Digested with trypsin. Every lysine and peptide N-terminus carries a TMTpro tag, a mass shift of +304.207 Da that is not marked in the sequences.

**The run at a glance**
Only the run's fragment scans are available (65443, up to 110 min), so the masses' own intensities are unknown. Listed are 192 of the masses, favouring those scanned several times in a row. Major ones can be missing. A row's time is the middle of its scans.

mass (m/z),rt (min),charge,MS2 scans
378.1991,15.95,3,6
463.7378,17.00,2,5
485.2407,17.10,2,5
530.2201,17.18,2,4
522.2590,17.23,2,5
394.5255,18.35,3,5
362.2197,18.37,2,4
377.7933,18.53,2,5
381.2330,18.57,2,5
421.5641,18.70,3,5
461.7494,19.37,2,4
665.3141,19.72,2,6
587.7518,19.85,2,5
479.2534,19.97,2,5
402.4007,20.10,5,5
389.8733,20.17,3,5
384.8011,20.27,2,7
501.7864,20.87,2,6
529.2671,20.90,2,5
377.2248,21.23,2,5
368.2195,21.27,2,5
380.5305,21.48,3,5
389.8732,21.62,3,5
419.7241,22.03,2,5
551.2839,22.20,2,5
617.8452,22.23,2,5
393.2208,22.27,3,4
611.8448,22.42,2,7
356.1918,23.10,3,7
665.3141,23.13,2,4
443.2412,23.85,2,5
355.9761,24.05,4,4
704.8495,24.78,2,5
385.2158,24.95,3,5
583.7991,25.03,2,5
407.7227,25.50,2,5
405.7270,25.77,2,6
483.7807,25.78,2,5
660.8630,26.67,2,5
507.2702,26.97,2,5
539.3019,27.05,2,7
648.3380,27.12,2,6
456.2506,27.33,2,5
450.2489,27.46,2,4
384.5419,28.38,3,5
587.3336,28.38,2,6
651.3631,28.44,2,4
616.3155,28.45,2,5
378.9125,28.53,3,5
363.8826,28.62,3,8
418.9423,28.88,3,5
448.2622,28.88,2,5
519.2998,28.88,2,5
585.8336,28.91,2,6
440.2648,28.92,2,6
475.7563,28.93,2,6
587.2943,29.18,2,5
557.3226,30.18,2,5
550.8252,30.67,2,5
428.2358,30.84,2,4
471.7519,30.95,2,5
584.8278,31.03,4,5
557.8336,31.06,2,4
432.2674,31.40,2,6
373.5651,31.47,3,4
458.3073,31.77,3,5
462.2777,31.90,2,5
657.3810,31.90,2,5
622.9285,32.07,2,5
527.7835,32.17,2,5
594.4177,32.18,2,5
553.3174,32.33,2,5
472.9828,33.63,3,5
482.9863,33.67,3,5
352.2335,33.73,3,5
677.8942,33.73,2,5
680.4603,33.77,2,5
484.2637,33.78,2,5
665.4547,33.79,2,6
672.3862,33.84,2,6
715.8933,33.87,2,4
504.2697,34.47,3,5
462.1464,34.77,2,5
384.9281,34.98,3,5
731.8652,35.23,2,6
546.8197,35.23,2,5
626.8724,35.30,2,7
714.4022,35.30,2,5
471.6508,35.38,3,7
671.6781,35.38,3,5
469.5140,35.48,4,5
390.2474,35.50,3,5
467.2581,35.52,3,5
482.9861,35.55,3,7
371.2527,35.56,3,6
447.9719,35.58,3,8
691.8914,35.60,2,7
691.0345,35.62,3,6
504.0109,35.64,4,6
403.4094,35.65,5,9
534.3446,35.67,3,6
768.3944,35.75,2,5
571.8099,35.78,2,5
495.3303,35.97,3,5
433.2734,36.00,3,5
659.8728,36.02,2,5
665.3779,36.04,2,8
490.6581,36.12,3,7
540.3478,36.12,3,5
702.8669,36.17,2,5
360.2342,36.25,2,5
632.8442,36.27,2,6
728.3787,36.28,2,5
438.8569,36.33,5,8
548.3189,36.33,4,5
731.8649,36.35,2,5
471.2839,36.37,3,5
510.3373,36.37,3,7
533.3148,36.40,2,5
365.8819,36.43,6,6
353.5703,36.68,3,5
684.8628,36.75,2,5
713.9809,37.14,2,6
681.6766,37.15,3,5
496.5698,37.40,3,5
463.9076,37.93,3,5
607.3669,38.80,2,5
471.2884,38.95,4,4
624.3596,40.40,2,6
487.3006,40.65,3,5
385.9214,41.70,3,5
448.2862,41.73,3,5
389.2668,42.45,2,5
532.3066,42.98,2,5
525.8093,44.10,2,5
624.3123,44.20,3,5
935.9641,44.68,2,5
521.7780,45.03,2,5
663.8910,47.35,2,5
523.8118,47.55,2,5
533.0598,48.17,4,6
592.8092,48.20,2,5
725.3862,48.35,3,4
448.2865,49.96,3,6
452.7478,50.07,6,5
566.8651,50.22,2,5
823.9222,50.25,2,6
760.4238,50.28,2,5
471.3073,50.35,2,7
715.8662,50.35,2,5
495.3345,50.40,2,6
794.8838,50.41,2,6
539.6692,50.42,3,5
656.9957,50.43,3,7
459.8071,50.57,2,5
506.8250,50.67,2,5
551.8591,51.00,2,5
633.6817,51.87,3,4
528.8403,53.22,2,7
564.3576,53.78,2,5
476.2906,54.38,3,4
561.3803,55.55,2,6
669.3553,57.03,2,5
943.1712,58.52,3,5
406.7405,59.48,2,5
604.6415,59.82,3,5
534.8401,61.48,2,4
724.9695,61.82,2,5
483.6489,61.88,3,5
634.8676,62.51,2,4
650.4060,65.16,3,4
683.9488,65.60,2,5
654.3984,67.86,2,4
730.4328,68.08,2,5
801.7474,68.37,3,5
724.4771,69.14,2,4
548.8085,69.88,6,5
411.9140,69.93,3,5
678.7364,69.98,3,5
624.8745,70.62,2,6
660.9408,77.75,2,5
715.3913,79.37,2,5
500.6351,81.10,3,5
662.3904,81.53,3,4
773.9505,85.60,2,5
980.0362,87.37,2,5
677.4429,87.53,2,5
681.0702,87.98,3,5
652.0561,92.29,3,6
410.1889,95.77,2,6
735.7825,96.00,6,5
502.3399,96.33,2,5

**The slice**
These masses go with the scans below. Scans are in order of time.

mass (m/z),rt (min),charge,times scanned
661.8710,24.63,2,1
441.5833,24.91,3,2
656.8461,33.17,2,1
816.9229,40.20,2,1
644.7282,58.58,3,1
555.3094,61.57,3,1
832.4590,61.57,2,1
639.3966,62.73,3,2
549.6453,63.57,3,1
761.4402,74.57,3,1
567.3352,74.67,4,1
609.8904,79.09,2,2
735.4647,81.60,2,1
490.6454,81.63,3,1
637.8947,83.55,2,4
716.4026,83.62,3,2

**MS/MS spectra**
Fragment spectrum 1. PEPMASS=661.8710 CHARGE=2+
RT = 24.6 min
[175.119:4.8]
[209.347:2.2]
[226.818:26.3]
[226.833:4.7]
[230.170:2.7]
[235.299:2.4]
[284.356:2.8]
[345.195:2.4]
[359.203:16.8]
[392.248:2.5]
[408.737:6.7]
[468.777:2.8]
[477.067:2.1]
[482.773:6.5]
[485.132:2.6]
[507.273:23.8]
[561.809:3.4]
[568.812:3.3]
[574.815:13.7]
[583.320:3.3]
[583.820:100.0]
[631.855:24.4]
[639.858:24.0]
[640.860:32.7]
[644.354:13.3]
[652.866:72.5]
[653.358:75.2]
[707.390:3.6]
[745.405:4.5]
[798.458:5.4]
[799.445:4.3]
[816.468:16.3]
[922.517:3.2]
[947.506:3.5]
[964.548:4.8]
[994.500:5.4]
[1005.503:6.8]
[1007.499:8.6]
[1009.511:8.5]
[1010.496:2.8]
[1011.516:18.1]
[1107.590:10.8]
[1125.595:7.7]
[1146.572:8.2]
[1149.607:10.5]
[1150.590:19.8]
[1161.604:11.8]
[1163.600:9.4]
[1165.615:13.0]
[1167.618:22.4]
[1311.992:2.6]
Call: SDTVTRPSR [high, 95%]
Peaks accounted for: 175.119 y1 | 359.203 y3 | 816.468 y7 | 408.737 y7^2 | 392.248 b1 | 507.273 b2 | 707.390 b4 | 482.773 b6^2 | 574.815 b8^2 | 798.458 y7-H2O | 799.445 y7-NH3 | 947.506 b6-NH3 | 652.866 p-H2O^2 | 653.358 p-NH3^2

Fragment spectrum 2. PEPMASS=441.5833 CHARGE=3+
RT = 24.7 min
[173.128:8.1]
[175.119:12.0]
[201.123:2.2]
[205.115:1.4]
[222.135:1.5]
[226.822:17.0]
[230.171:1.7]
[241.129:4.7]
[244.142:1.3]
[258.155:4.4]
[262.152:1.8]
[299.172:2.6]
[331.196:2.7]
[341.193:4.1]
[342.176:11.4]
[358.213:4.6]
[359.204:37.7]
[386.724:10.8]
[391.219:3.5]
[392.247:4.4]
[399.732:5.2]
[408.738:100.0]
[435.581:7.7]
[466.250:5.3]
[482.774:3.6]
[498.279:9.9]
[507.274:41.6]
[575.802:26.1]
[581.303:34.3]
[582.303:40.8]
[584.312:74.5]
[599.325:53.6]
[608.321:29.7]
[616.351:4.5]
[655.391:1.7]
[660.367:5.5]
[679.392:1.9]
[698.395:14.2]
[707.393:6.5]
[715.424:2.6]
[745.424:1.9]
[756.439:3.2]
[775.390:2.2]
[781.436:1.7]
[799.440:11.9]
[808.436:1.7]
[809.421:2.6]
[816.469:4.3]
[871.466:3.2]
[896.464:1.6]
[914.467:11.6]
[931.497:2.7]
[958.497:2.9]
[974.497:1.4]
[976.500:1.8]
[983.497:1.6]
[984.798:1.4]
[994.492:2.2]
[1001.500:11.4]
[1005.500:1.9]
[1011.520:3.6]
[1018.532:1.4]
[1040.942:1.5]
The same neutral mass as scan 1, at another charge and at about the same time. Recurring here: scan 1's b1, b2, b4, b6^2, y1, y3, y7 and y7^2.
Call: SDTVTRPSR [very high, 99%]
Peaks accounted for: 175.119 y1 | 262.152 y2 | 359.204 y3 | 258.155 y4^2 | 616.351 y5 | 715.424 y6 | 358.213 y6^2 | 816.469 y7 | 408.738 y7^2 | 931.497 y8 | 466.250 y8^2 | 392.247 b1 | 507.274 b2 | 608.321 b3 | 707.393 b4 | 808.436 b5 | 482.774 b6^2 | 244.142 y2-H2O | 341.193 y3-H2O | 342.176 y3-NH3 | 498.279 y4-NH3 | 599.325 y5-NH3 | 698.395 y6-NH3 | 799.440 y7-NH3 | 399.732 y7-H2O^2 | 914.467 y8-NH3 | 679.392 a4 | 435.581 p-H2O^3 | 173.128 int TV-CO | 201.123 int TV

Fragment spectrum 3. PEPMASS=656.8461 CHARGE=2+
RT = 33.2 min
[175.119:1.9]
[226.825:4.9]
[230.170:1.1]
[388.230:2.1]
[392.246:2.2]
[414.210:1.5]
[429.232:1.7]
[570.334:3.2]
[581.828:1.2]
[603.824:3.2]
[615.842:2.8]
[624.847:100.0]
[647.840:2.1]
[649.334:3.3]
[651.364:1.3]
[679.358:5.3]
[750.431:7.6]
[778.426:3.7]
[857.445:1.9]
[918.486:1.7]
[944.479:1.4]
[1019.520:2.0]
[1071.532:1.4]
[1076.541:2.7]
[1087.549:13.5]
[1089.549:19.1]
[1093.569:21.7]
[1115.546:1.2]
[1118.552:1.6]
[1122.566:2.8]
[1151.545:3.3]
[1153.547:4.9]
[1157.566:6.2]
Call: STGEVM[Oxidation]GVGR [high, 90%]
Peaks accounted for: 175.119 y1 | 388.230 y4 | 392.246 b1 | 679.358 b4 | 778.426 b5 | 570.334 y6-CH4SO | 857.445 y9-CH4SO | 918.486 b7-CH4SO | 651.364 a4 | 750.431 a5 | 624.847 p-CH4SO^2 | 647.840 p-H2O^2

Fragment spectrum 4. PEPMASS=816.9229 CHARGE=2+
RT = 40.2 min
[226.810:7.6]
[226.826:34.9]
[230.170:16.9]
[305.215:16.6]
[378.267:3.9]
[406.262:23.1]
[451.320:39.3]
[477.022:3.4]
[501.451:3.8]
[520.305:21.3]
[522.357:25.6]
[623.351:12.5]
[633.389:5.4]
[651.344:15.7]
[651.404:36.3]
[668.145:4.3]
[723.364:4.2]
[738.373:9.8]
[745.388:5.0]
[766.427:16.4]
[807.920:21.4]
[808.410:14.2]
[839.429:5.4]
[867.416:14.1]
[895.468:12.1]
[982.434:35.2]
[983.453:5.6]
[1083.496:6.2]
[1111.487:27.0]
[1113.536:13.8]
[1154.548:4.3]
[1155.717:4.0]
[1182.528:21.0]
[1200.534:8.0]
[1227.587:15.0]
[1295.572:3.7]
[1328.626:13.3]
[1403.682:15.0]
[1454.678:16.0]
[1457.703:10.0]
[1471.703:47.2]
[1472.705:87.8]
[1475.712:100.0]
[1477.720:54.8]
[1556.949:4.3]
Call: TNMSEDEAK [very high, 99%]
Peaks accounted for: 451.320 y1 | 522.357 y2 | 651.404 y3 | 766.427 y4 | 895.468 y5 | 1113.536 y7 | 1227.587 y8 | 406.262 b1 | 520.305 b2 | 651.344 b3 | 738.373 b4 | 867.416 b5 | 982.434 b6 | 1111.487 b7 | 1182.528 b8 | 633.389 y3-H2O | 378.267 a1 | 623.351 a3 | 839.429 a5 | 1083.496 a7 | 807.920 p-H2O^2 | 808.410 p-NH3^2 | 305.215 whole tag

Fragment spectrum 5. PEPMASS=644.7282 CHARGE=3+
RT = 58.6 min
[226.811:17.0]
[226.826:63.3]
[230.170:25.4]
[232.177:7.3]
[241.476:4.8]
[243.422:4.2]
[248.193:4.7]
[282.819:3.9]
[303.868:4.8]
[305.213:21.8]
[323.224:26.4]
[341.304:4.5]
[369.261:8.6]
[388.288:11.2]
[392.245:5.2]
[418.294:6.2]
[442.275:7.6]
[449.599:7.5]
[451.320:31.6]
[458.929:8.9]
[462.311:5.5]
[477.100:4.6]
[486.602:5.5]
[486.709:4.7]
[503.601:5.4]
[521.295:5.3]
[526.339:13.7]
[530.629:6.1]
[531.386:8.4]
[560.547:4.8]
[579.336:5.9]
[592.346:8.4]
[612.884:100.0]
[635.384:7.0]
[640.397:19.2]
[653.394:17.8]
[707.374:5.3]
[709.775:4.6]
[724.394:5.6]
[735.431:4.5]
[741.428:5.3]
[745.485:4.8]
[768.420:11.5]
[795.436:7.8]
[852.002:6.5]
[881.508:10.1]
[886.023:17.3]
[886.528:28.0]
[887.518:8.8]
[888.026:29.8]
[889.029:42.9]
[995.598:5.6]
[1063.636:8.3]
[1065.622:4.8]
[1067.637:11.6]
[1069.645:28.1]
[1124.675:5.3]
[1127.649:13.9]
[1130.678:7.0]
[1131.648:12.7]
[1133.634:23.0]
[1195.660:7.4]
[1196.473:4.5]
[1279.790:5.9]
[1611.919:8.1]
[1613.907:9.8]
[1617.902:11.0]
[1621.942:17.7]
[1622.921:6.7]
Call: KVSQLDW[Oxidation]K [high, 90%]
Peaks accounted for: 451.320 y1 | 653.394 y2 | 768.420 y3 | 881.508 y4 | 1195.660 y7 | 369.261 b1^2 | 462.311 b3^2 | 526.339 b4^2 | 1279.790 b6 | 640.397 b6^2 | 741.428 b7^2 | 635.384 y2-H2O | 305.213 whole tag

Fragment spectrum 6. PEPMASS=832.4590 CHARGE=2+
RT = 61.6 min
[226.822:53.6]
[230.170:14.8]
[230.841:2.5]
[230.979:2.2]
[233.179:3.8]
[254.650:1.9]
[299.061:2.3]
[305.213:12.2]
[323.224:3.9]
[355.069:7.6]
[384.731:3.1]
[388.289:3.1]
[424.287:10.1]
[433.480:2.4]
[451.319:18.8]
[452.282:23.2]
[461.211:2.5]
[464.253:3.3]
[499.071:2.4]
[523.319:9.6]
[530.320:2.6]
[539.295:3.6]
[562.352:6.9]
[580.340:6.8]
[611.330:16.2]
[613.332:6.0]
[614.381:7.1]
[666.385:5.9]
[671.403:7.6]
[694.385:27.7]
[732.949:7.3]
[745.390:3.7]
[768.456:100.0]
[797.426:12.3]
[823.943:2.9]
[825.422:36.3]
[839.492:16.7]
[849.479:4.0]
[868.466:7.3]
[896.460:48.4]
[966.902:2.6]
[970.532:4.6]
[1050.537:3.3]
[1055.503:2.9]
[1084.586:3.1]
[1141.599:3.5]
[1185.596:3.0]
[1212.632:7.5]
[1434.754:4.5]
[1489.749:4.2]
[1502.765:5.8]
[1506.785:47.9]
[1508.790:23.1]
Call: FAGNMAPGYK [very high, 99%]
Peaks accounted for: 451.319 y1 | 614.381 y2 | 671.403 y3 | 768.456 y4 | 839.492 y5 | 970.532 y6 | 1141.599 y8 | 1212.632 y9 | 452.282 b1 | 523.319 b2 | 580.340 b3 | 694.385 b4 | 825.422 b5 | 896.460 b6 | 1050.537 b8 | 424.287 a1 | 666.385 a4 | 797.426 a5 | 868.466 a6 | 823.943 p-NH3^2 | 305.213 whole tag

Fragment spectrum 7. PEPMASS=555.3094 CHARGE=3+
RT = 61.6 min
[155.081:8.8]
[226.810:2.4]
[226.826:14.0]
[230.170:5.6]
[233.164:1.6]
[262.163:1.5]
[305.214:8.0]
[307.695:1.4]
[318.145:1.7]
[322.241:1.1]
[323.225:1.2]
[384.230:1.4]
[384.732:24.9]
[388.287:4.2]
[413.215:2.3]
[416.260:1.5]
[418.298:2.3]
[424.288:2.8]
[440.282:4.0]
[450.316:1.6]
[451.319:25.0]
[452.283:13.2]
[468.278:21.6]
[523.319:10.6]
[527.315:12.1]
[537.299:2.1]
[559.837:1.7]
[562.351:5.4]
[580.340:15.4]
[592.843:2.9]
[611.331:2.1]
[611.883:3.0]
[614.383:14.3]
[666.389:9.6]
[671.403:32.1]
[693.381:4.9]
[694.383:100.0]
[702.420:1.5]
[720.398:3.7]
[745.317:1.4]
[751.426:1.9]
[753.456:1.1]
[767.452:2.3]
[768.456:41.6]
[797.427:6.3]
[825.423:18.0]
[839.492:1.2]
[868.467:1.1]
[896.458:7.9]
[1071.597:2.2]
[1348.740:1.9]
Same neutral mass as scan 6, at another charge and at about the same time. The peaks in common include scan 6's b4, b5, b6, y1, y2, y3, y4 and y5.
Call: FAGNMAPGYK [very high, 99%]
Peaks accounted for: 451.319 y1 | 614.383 y2 | 307.695 y2^2 | 671.403 y3 | 768.456 y4 | 384.732 y4^2 | 839.492 y5 | 452.283 b1 | 523.319 b2 | 580.340 b3 | 694.383 b4 | 825.423 b5 | 896.458 b6 | 751.426 y4-NH3 | 424.288 a1 | 666.389 a4 | 797.427 a5 | 868.467 a6 | 155.081 int PG | 318.145 int PGY | 305.214 whole tag

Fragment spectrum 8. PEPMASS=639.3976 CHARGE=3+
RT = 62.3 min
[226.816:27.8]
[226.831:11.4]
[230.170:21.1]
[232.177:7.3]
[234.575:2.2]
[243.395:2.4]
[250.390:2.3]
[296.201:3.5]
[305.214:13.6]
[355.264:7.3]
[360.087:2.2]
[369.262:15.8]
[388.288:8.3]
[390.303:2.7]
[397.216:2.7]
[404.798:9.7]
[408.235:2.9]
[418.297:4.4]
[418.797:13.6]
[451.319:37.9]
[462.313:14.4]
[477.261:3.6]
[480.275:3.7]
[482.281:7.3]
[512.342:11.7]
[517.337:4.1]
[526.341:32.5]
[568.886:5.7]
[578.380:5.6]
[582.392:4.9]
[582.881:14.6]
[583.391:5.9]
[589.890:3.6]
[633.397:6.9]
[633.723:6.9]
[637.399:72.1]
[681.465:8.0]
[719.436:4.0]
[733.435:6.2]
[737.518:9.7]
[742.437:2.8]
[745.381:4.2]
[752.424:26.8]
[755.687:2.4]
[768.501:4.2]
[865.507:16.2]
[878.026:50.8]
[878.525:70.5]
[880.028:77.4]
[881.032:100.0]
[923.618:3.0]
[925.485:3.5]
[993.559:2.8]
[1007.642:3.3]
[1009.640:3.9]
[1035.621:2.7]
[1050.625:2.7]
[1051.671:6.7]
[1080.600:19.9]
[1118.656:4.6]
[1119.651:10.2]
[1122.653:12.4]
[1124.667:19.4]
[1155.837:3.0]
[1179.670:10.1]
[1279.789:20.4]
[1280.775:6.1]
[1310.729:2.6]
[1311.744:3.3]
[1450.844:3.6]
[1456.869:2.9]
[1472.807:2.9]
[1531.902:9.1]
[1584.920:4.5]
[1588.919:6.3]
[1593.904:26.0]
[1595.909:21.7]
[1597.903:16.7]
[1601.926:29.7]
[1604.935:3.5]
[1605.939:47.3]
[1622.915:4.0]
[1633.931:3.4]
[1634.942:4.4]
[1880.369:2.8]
Against scan 5, the neutral mass is about 15.99 Da lighter. The peaks in common include scan 5's b1^2, b3^2, b4^2, b6 and y1. Moved by the same mass, divided by the ion's charge: scan 5's b7^2 to 733.435, y2 to 637.399, y3 to 752.424, y4 to 865.507, y7 to 1179.670.
Call: KVSQLDWK [very high, 99%]
Peaks accounted for: 451.319 y1 | 637.399 y2 | 752.424 y3 | 865.507 y4 | 993.559 y5 | 1080.600 y6 | 1179.670 y7 | 737.518 b1 | 369.262 b1^2 | 418.797 b2^2 | 923.618 b3 | 462.313 b3^2 | 1051.671 b4 | 526.341 b4^2 | 582.881 b5^2 | 1279.789 b6 | 733.435 b7^2 | 517.337 b4-H2O^2 | 633.397 p-H2O^3 | 633.723 p-NH3^3 | 305.214 whole tag

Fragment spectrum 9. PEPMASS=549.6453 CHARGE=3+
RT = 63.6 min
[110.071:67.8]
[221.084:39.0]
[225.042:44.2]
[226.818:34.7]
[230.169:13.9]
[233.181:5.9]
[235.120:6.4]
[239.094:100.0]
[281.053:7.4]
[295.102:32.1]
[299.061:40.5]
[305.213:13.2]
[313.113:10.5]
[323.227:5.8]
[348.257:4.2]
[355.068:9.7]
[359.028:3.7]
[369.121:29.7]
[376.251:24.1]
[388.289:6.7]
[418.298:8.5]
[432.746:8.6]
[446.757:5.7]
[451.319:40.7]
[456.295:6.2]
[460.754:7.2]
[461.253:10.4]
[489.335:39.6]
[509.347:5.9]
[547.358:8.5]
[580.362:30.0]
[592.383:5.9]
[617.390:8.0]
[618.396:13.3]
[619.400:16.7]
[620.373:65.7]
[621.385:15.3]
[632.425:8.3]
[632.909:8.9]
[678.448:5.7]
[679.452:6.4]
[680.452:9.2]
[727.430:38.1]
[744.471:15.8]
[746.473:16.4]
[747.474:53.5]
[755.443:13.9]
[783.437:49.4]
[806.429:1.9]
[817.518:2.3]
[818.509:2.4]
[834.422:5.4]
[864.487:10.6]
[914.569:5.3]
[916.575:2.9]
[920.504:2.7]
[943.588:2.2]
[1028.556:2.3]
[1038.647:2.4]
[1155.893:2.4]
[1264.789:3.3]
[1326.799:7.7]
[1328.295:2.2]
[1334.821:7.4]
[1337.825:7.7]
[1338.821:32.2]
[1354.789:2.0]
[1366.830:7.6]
Call: AIMYHFEK [very high, 99%]
Peaks accounted for: 451.319 y1 | 580.362 y2 | 727.430 y3 | 864.487 y4 | 432.746 y4^2 | 376.251 b1 | 489.335 b2 | 620.373 b3 | 783.437 b4 | 920.504 b5 | 460.754 b5^2 | 348.257 a1 | 592.383 a3 | 755.443 a4 | 110.071 imm H | 305.213 whole tag

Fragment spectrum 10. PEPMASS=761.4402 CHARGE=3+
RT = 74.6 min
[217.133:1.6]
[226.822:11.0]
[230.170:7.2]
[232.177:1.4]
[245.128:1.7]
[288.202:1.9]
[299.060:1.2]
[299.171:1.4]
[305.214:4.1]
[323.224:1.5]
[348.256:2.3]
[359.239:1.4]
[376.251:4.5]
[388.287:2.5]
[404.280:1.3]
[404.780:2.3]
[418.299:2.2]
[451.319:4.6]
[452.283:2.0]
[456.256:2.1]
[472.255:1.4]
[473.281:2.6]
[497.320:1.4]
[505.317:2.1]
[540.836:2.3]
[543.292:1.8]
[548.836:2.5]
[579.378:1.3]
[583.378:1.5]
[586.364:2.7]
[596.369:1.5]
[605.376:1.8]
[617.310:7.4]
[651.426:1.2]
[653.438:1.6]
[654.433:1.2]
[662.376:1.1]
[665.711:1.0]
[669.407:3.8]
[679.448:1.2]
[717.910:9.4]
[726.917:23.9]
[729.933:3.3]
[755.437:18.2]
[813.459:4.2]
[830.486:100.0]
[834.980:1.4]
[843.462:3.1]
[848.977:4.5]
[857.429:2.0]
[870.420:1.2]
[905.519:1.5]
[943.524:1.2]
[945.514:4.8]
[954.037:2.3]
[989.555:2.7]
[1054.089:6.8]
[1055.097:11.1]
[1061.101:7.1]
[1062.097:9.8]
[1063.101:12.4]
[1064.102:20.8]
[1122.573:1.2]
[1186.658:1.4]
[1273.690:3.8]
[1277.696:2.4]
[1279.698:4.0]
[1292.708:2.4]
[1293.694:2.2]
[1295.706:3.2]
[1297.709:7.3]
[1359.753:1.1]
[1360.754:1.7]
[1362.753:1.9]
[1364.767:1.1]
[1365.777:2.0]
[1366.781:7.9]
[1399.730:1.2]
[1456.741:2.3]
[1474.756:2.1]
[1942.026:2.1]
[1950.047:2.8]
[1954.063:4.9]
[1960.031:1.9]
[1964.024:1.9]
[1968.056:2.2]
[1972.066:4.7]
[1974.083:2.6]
Call: no reliable match

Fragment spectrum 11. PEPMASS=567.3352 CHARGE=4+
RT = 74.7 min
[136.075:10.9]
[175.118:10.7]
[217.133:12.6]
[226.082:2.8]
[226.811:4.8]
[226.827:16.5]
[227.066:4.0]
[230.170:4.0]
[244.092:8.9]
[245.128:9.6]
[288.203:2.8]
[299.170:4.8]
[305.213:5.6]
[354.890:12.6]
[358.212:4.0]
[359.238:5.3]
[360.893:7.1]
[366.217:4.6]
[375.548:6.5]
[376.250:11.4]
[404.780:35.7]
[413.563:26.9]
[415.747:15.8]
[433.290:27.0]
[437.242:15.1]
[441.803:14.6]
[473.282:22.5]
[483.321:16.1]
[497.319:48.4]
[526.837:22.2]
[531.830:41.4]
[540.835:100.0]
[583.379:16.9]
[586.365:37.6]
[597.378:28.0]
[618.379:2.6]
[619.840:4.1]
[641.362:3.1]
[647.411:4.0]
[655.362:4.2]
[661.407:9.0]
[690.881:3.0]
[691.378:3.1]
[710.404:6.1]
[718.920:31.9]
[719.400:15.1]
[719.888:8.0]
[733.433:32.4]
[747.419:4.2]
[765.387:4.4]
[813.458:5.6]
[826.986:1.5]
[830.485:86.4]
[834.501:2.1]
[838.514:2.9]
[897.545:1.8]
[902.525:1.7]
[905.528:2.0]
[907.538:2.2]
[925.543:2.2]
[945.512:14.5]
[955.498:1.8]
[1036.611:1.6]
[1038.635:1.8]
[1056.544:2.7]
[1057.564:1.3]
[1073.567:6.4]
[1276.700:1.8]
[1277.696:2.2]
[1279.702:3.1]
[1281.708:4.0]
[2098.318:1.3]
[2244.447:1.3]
Call: AKGQSLQDPFLNALR [very high, 99%]
Peaks accounted for: 175.118 y1 | 288.203 y2 | 359.238 y3 | 473.282 y4 | 586.365 y5 | 733.433 y6 | 830.485 y7 | 415.747 y7^2 | 945.512 y8 | 1073.567 y9 | 376.250 b1 | 404.780 b2^2 | 433.290 b3^2 | 497.319 b4^2 | 540.835 b5^2 | 597.378 b6^2 | 661.407 b7^2 | 718.920 b8^2 | 813.458 y7-NH3 | 1056.544 y9-NH3 | 531.830 b5-H2O^2 | 710.404 b8-NH3^2 | 217.133 int PF-CO | 244.092 int QD | 245.128 int PF | 299.170 int LNA | 358.212 int PFL | 305.213 whole tag

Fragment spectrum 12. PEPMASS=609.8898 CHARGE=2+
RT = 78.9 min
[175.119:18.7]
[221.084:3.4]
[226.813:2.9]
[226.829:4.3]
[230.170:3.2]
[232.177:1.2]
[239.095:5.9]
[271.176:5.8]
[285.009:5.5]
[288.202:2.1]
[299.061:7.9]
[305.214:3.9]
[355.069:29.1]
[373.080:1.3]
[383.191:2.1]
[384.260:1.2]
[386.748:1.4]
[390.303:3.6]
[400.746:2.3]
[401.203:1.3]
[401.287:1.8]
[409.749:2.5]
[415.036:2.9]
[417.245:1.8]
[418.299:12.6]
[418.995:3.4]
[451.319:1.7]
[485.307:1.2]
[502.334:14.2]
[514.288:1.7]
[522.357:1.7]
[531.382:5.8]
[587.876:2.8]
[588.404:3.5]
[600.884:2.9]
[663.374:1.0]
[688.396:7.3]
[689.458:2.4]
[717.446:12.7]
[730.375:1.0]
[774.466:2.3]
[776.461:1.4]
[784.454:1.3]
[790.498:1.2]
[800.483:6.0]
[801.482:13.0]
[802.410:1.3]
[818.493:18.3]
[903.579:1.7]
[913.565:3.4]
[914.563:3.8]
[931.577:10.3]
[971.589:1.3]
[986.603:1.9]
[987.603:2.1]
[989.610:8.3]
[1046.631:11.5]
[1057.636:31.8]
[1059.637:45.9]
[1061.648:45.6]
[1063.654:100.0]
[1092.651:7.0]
Call: LLGETLLR [very high, 99%]
Peaks accounted for: 175.119 y1 | 288.202 y2 | 401.287 y3 | 502.334 y4 | 688.396 y6 | 801.482 y7 | 418.299 b1 | 531.382 b2 | 588.404 b3 | 717.446 b4 | 818.493 b5 | 931.577 b6 | 271.176 y2-NH3 | 384.260 y3-NH3 | 485.307 y4-NH3 | 784.454 y7-NH3 | 800.483 b5-H2O | 913.565 b6-H2O | 390.303 a1 | 790.498 a5 | 903.579 a6 | 600.884 p-H2O^2 | 401.203 int LGET | 305.214 whole tag | 914.563 b6-H2O 13C

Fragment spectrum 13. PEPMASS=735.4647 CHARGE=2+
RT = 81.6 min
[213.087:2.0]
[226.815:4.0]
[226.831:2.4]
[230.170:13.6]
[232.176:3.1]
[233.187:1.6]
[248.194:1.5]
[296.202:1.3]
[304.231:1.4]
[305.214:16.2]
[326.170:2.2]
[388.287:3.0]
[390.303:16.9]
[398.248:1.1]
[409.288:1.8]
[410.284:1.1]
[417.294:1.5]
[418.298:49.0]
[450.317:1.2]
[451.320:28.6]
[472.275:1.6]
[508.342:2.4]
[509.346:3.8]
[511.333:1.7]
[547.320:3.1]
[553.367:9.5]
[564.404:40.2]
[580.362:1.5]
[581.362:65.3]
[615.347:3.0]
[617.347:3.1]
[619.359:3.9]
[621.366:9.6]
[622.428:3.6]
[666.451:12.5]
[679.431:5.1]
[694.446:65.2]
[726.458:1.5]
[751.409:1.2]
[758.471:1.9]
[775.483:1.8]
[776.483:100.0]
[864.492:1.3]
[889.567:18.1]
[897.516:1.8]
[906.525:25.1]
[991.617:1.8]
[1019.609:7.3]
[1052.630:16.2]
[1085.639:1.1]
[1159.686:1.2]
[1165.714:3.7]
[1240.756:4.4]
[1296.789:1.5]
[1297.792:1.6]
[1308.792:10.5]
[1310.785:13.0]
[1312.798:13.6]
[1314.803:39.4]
Call: LYLPDIK [very high, 99%]
Peaks accounted for: 451.320 y1 | 564.404 y2 | 679.431 y3 | 776.483 y4 | 889.567 y5 | 1052.630 y6 | 418.298 b1 | 581.362 b2 | 694.446 b3 | 906.525 b5 | 1019.609 b6 | 758.471 y4-H2O | 390.303 a1 | 553.367 a2 | 666.451 a3 | 991.617 a6 | 726.458 p-H2O^2 | 213.087 int PD | 326.170 int LPD | 305.214 whole tag

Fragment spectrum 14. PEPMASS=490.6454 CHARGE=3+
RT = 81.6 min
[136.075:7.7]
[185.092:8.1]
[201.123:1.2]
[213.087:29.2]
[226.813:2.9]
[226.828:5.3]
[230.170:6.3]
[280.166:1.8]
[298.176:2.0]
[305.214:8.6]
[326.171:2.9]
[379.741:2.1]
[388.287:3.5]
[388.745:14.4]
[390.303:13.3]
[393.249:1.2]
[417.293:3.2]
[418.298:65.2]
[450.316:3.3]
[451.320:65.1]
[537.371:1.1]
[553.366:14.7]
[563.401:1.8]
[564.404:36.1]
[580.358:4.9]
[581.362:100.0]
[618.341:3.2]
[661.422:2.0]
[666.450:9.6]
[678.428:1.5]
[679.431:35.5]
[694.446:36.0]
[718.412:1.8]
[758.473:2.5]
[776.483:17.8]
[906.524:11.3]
Same neutral mass as scan 13, in a different charge state and at about the same time. Shared peaks include that scan's b1, b2, b3, b5, y1, y2, y3 and y4.
Call: LYLPDIK [very high, 99%]
Peaks accounted for: 451.320 y1 | 564.404 y2 | 679.431 y3 | 776.483 y4 | 388.745 y4^2 | 418.298 b1 | 581.362 b2 | 694.446 b3 | 906.524 b5 | 661.422 y3-H2O | 758.473 y4-H2O | 379.741 y4-H2O^2 | 390.303 a1 | 553.366 a2 | 666.450 a3 | 185.092 int PD-CO | 213.087 int PD | 326.171 int LPD | 136.075 imm Y | 305.214 whole tag

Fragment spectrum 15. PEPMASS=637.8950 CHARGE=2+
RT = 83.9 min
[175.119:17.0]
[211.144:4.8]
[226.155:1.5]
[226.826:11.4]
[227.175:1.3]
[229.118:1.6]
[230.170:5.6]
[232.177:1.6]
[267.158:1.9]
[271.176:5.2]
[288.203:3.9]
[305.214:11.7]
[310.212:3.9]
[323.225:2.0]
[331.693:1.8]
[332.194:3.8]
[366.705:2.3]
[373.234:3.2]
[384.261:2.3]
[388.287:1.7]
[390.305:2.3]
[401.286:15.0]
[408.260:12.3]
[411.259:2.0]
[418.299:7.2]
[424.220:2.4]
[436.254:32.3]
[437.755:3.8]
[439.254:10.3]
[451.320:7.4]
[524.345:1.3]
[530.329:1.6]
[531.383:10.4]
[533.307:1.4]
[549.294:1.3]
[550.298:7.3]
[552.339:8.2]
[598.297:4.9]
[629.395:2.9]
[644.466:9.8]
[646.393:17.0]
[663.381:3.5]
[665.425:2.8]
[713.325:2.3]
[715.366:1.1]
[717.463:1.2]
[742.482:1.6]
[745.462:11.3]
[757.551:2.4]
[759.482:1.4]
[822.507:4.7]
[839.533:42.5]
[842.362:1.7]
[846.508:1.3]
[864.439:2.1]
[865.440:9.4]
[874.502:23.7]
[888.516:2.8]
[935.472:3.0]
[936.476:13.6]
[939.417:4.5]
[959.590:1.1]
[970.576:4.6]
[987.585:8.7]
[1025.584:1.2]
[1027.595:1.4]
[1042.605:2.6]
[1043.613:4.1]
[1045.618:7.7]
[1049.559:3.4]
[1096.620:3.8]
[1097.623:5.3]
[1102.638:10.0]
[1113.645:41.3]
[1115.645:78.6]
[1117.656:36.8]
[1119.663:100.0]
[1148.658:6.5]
Call: MPLVEIIR [very high, 99%]
Peaks accounted for: 175.119 y1 | 288.203 y2 | 401.286 y3 | 530.329 y4 | 629.395 y5 | 742.482 y6 | 839.533 y7 | 436.254 b1 | 533.307 b2 | 646.393 b3 | 745.462 b4 | 874.502 b5 | 987.585 b6 | 271.176 y2-NH3 | 384.261 y3-NH3 | 822.507 y7-NH3 | 408.260 a1 | 717.463 a4 | 846.508 a5 | 959.590 a6 | 310.212 int PLV | 439.254 int PLVE | 552.339 int PLVEI | 665.425 int PLVEII | 305.214 whole tag

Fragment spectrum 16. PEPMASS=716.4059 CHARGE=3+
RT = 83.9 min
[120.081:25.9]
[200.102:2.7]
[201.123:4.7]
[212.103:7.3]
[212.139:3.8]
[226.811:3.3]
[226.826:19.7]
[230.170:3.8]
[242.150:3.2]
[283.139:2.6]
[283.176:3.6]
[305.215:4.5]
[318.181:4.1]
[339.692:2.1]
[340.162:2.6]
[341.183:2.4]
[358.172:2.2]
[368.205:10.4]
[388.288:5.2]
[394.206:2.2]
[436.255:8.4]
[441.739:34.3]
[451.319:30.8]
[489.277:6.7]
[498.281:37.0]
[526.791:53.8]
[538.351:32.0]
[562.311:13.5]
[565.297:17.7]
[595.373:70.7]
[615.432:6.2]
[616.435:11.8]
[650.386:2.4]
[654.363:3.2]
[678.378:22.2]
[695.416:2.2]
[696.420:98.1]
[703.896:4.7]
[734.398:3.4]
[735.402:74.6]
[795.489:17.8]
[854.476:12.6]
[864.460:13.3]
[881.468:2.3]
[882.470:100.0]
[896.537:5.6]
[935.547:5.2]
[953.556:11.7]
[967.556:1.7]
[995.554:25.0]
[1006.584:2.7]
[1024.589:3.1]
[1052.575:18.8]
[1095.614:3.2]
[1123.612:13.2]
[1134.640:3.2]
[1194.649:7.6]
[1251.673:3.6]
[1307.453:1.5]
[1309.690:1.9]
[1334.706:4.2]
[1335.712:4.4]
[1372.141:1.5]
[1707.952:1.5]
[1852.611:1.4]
Call: MEIGFLGAAGTVTGSK [very high, 99%]
Peaks accounted for: 451.319 y1 | 538.351 y2 | 595.373 y3 | 696.420 y4 | 795.489 y5 | 896.537 y6 | 953.556 y7 | 1024.589 y8 | 436.255 b1 | 565.297 b2 | 678.378 b3 | 735.402 b4 | 882.470 b5 | 995.554 b6 | 1052.575 b7 | 1123.612 b8 | 1194.649 b9 | 1251.673 b10 | 935.547 y7-H2O | 1006.584 y8-H2O | 1134.640 y10-H2O | 864.460 b5-H2O | 1334.706 b11-H2O | 650.386 a3 | 854.476 a5 | 967.556 a6 | 1095.614 a8 | 200.102 int GAA | 201.123 int TV | 242.150 int LGA | 318.181 int IGF | 120.081 imm F | 305.215 whole tag | 1335.712 b11-H2O 13C

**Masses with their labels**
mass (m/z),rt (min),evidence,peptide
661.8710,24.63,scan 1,SDTVTRPSR
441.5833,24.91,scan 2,SDTVTRPSR
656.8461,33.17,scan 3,STGEVM[Oxidation]GVGR
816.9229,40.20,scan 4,TNMSEDEAK
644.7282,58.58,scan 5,KVSQLDW[Oxidation]K
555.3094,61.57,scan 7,FAGNMAPGYK
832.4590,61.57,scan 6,FAGNMAPGYK
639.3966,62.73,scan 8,KVSQLDWK
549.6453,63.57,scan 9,AIMYHFEK
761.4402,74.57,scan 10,not assigned
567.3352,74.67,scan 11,AKGQSLQDPFLNALR
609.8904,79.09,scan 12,LLGETLLR
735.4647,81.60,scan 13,LYLPDIK
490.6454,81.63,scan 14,LYLPDIK
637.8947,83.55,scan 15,MPLVEIIR
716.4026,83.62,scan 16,MEIGFLGAAGTVTGSK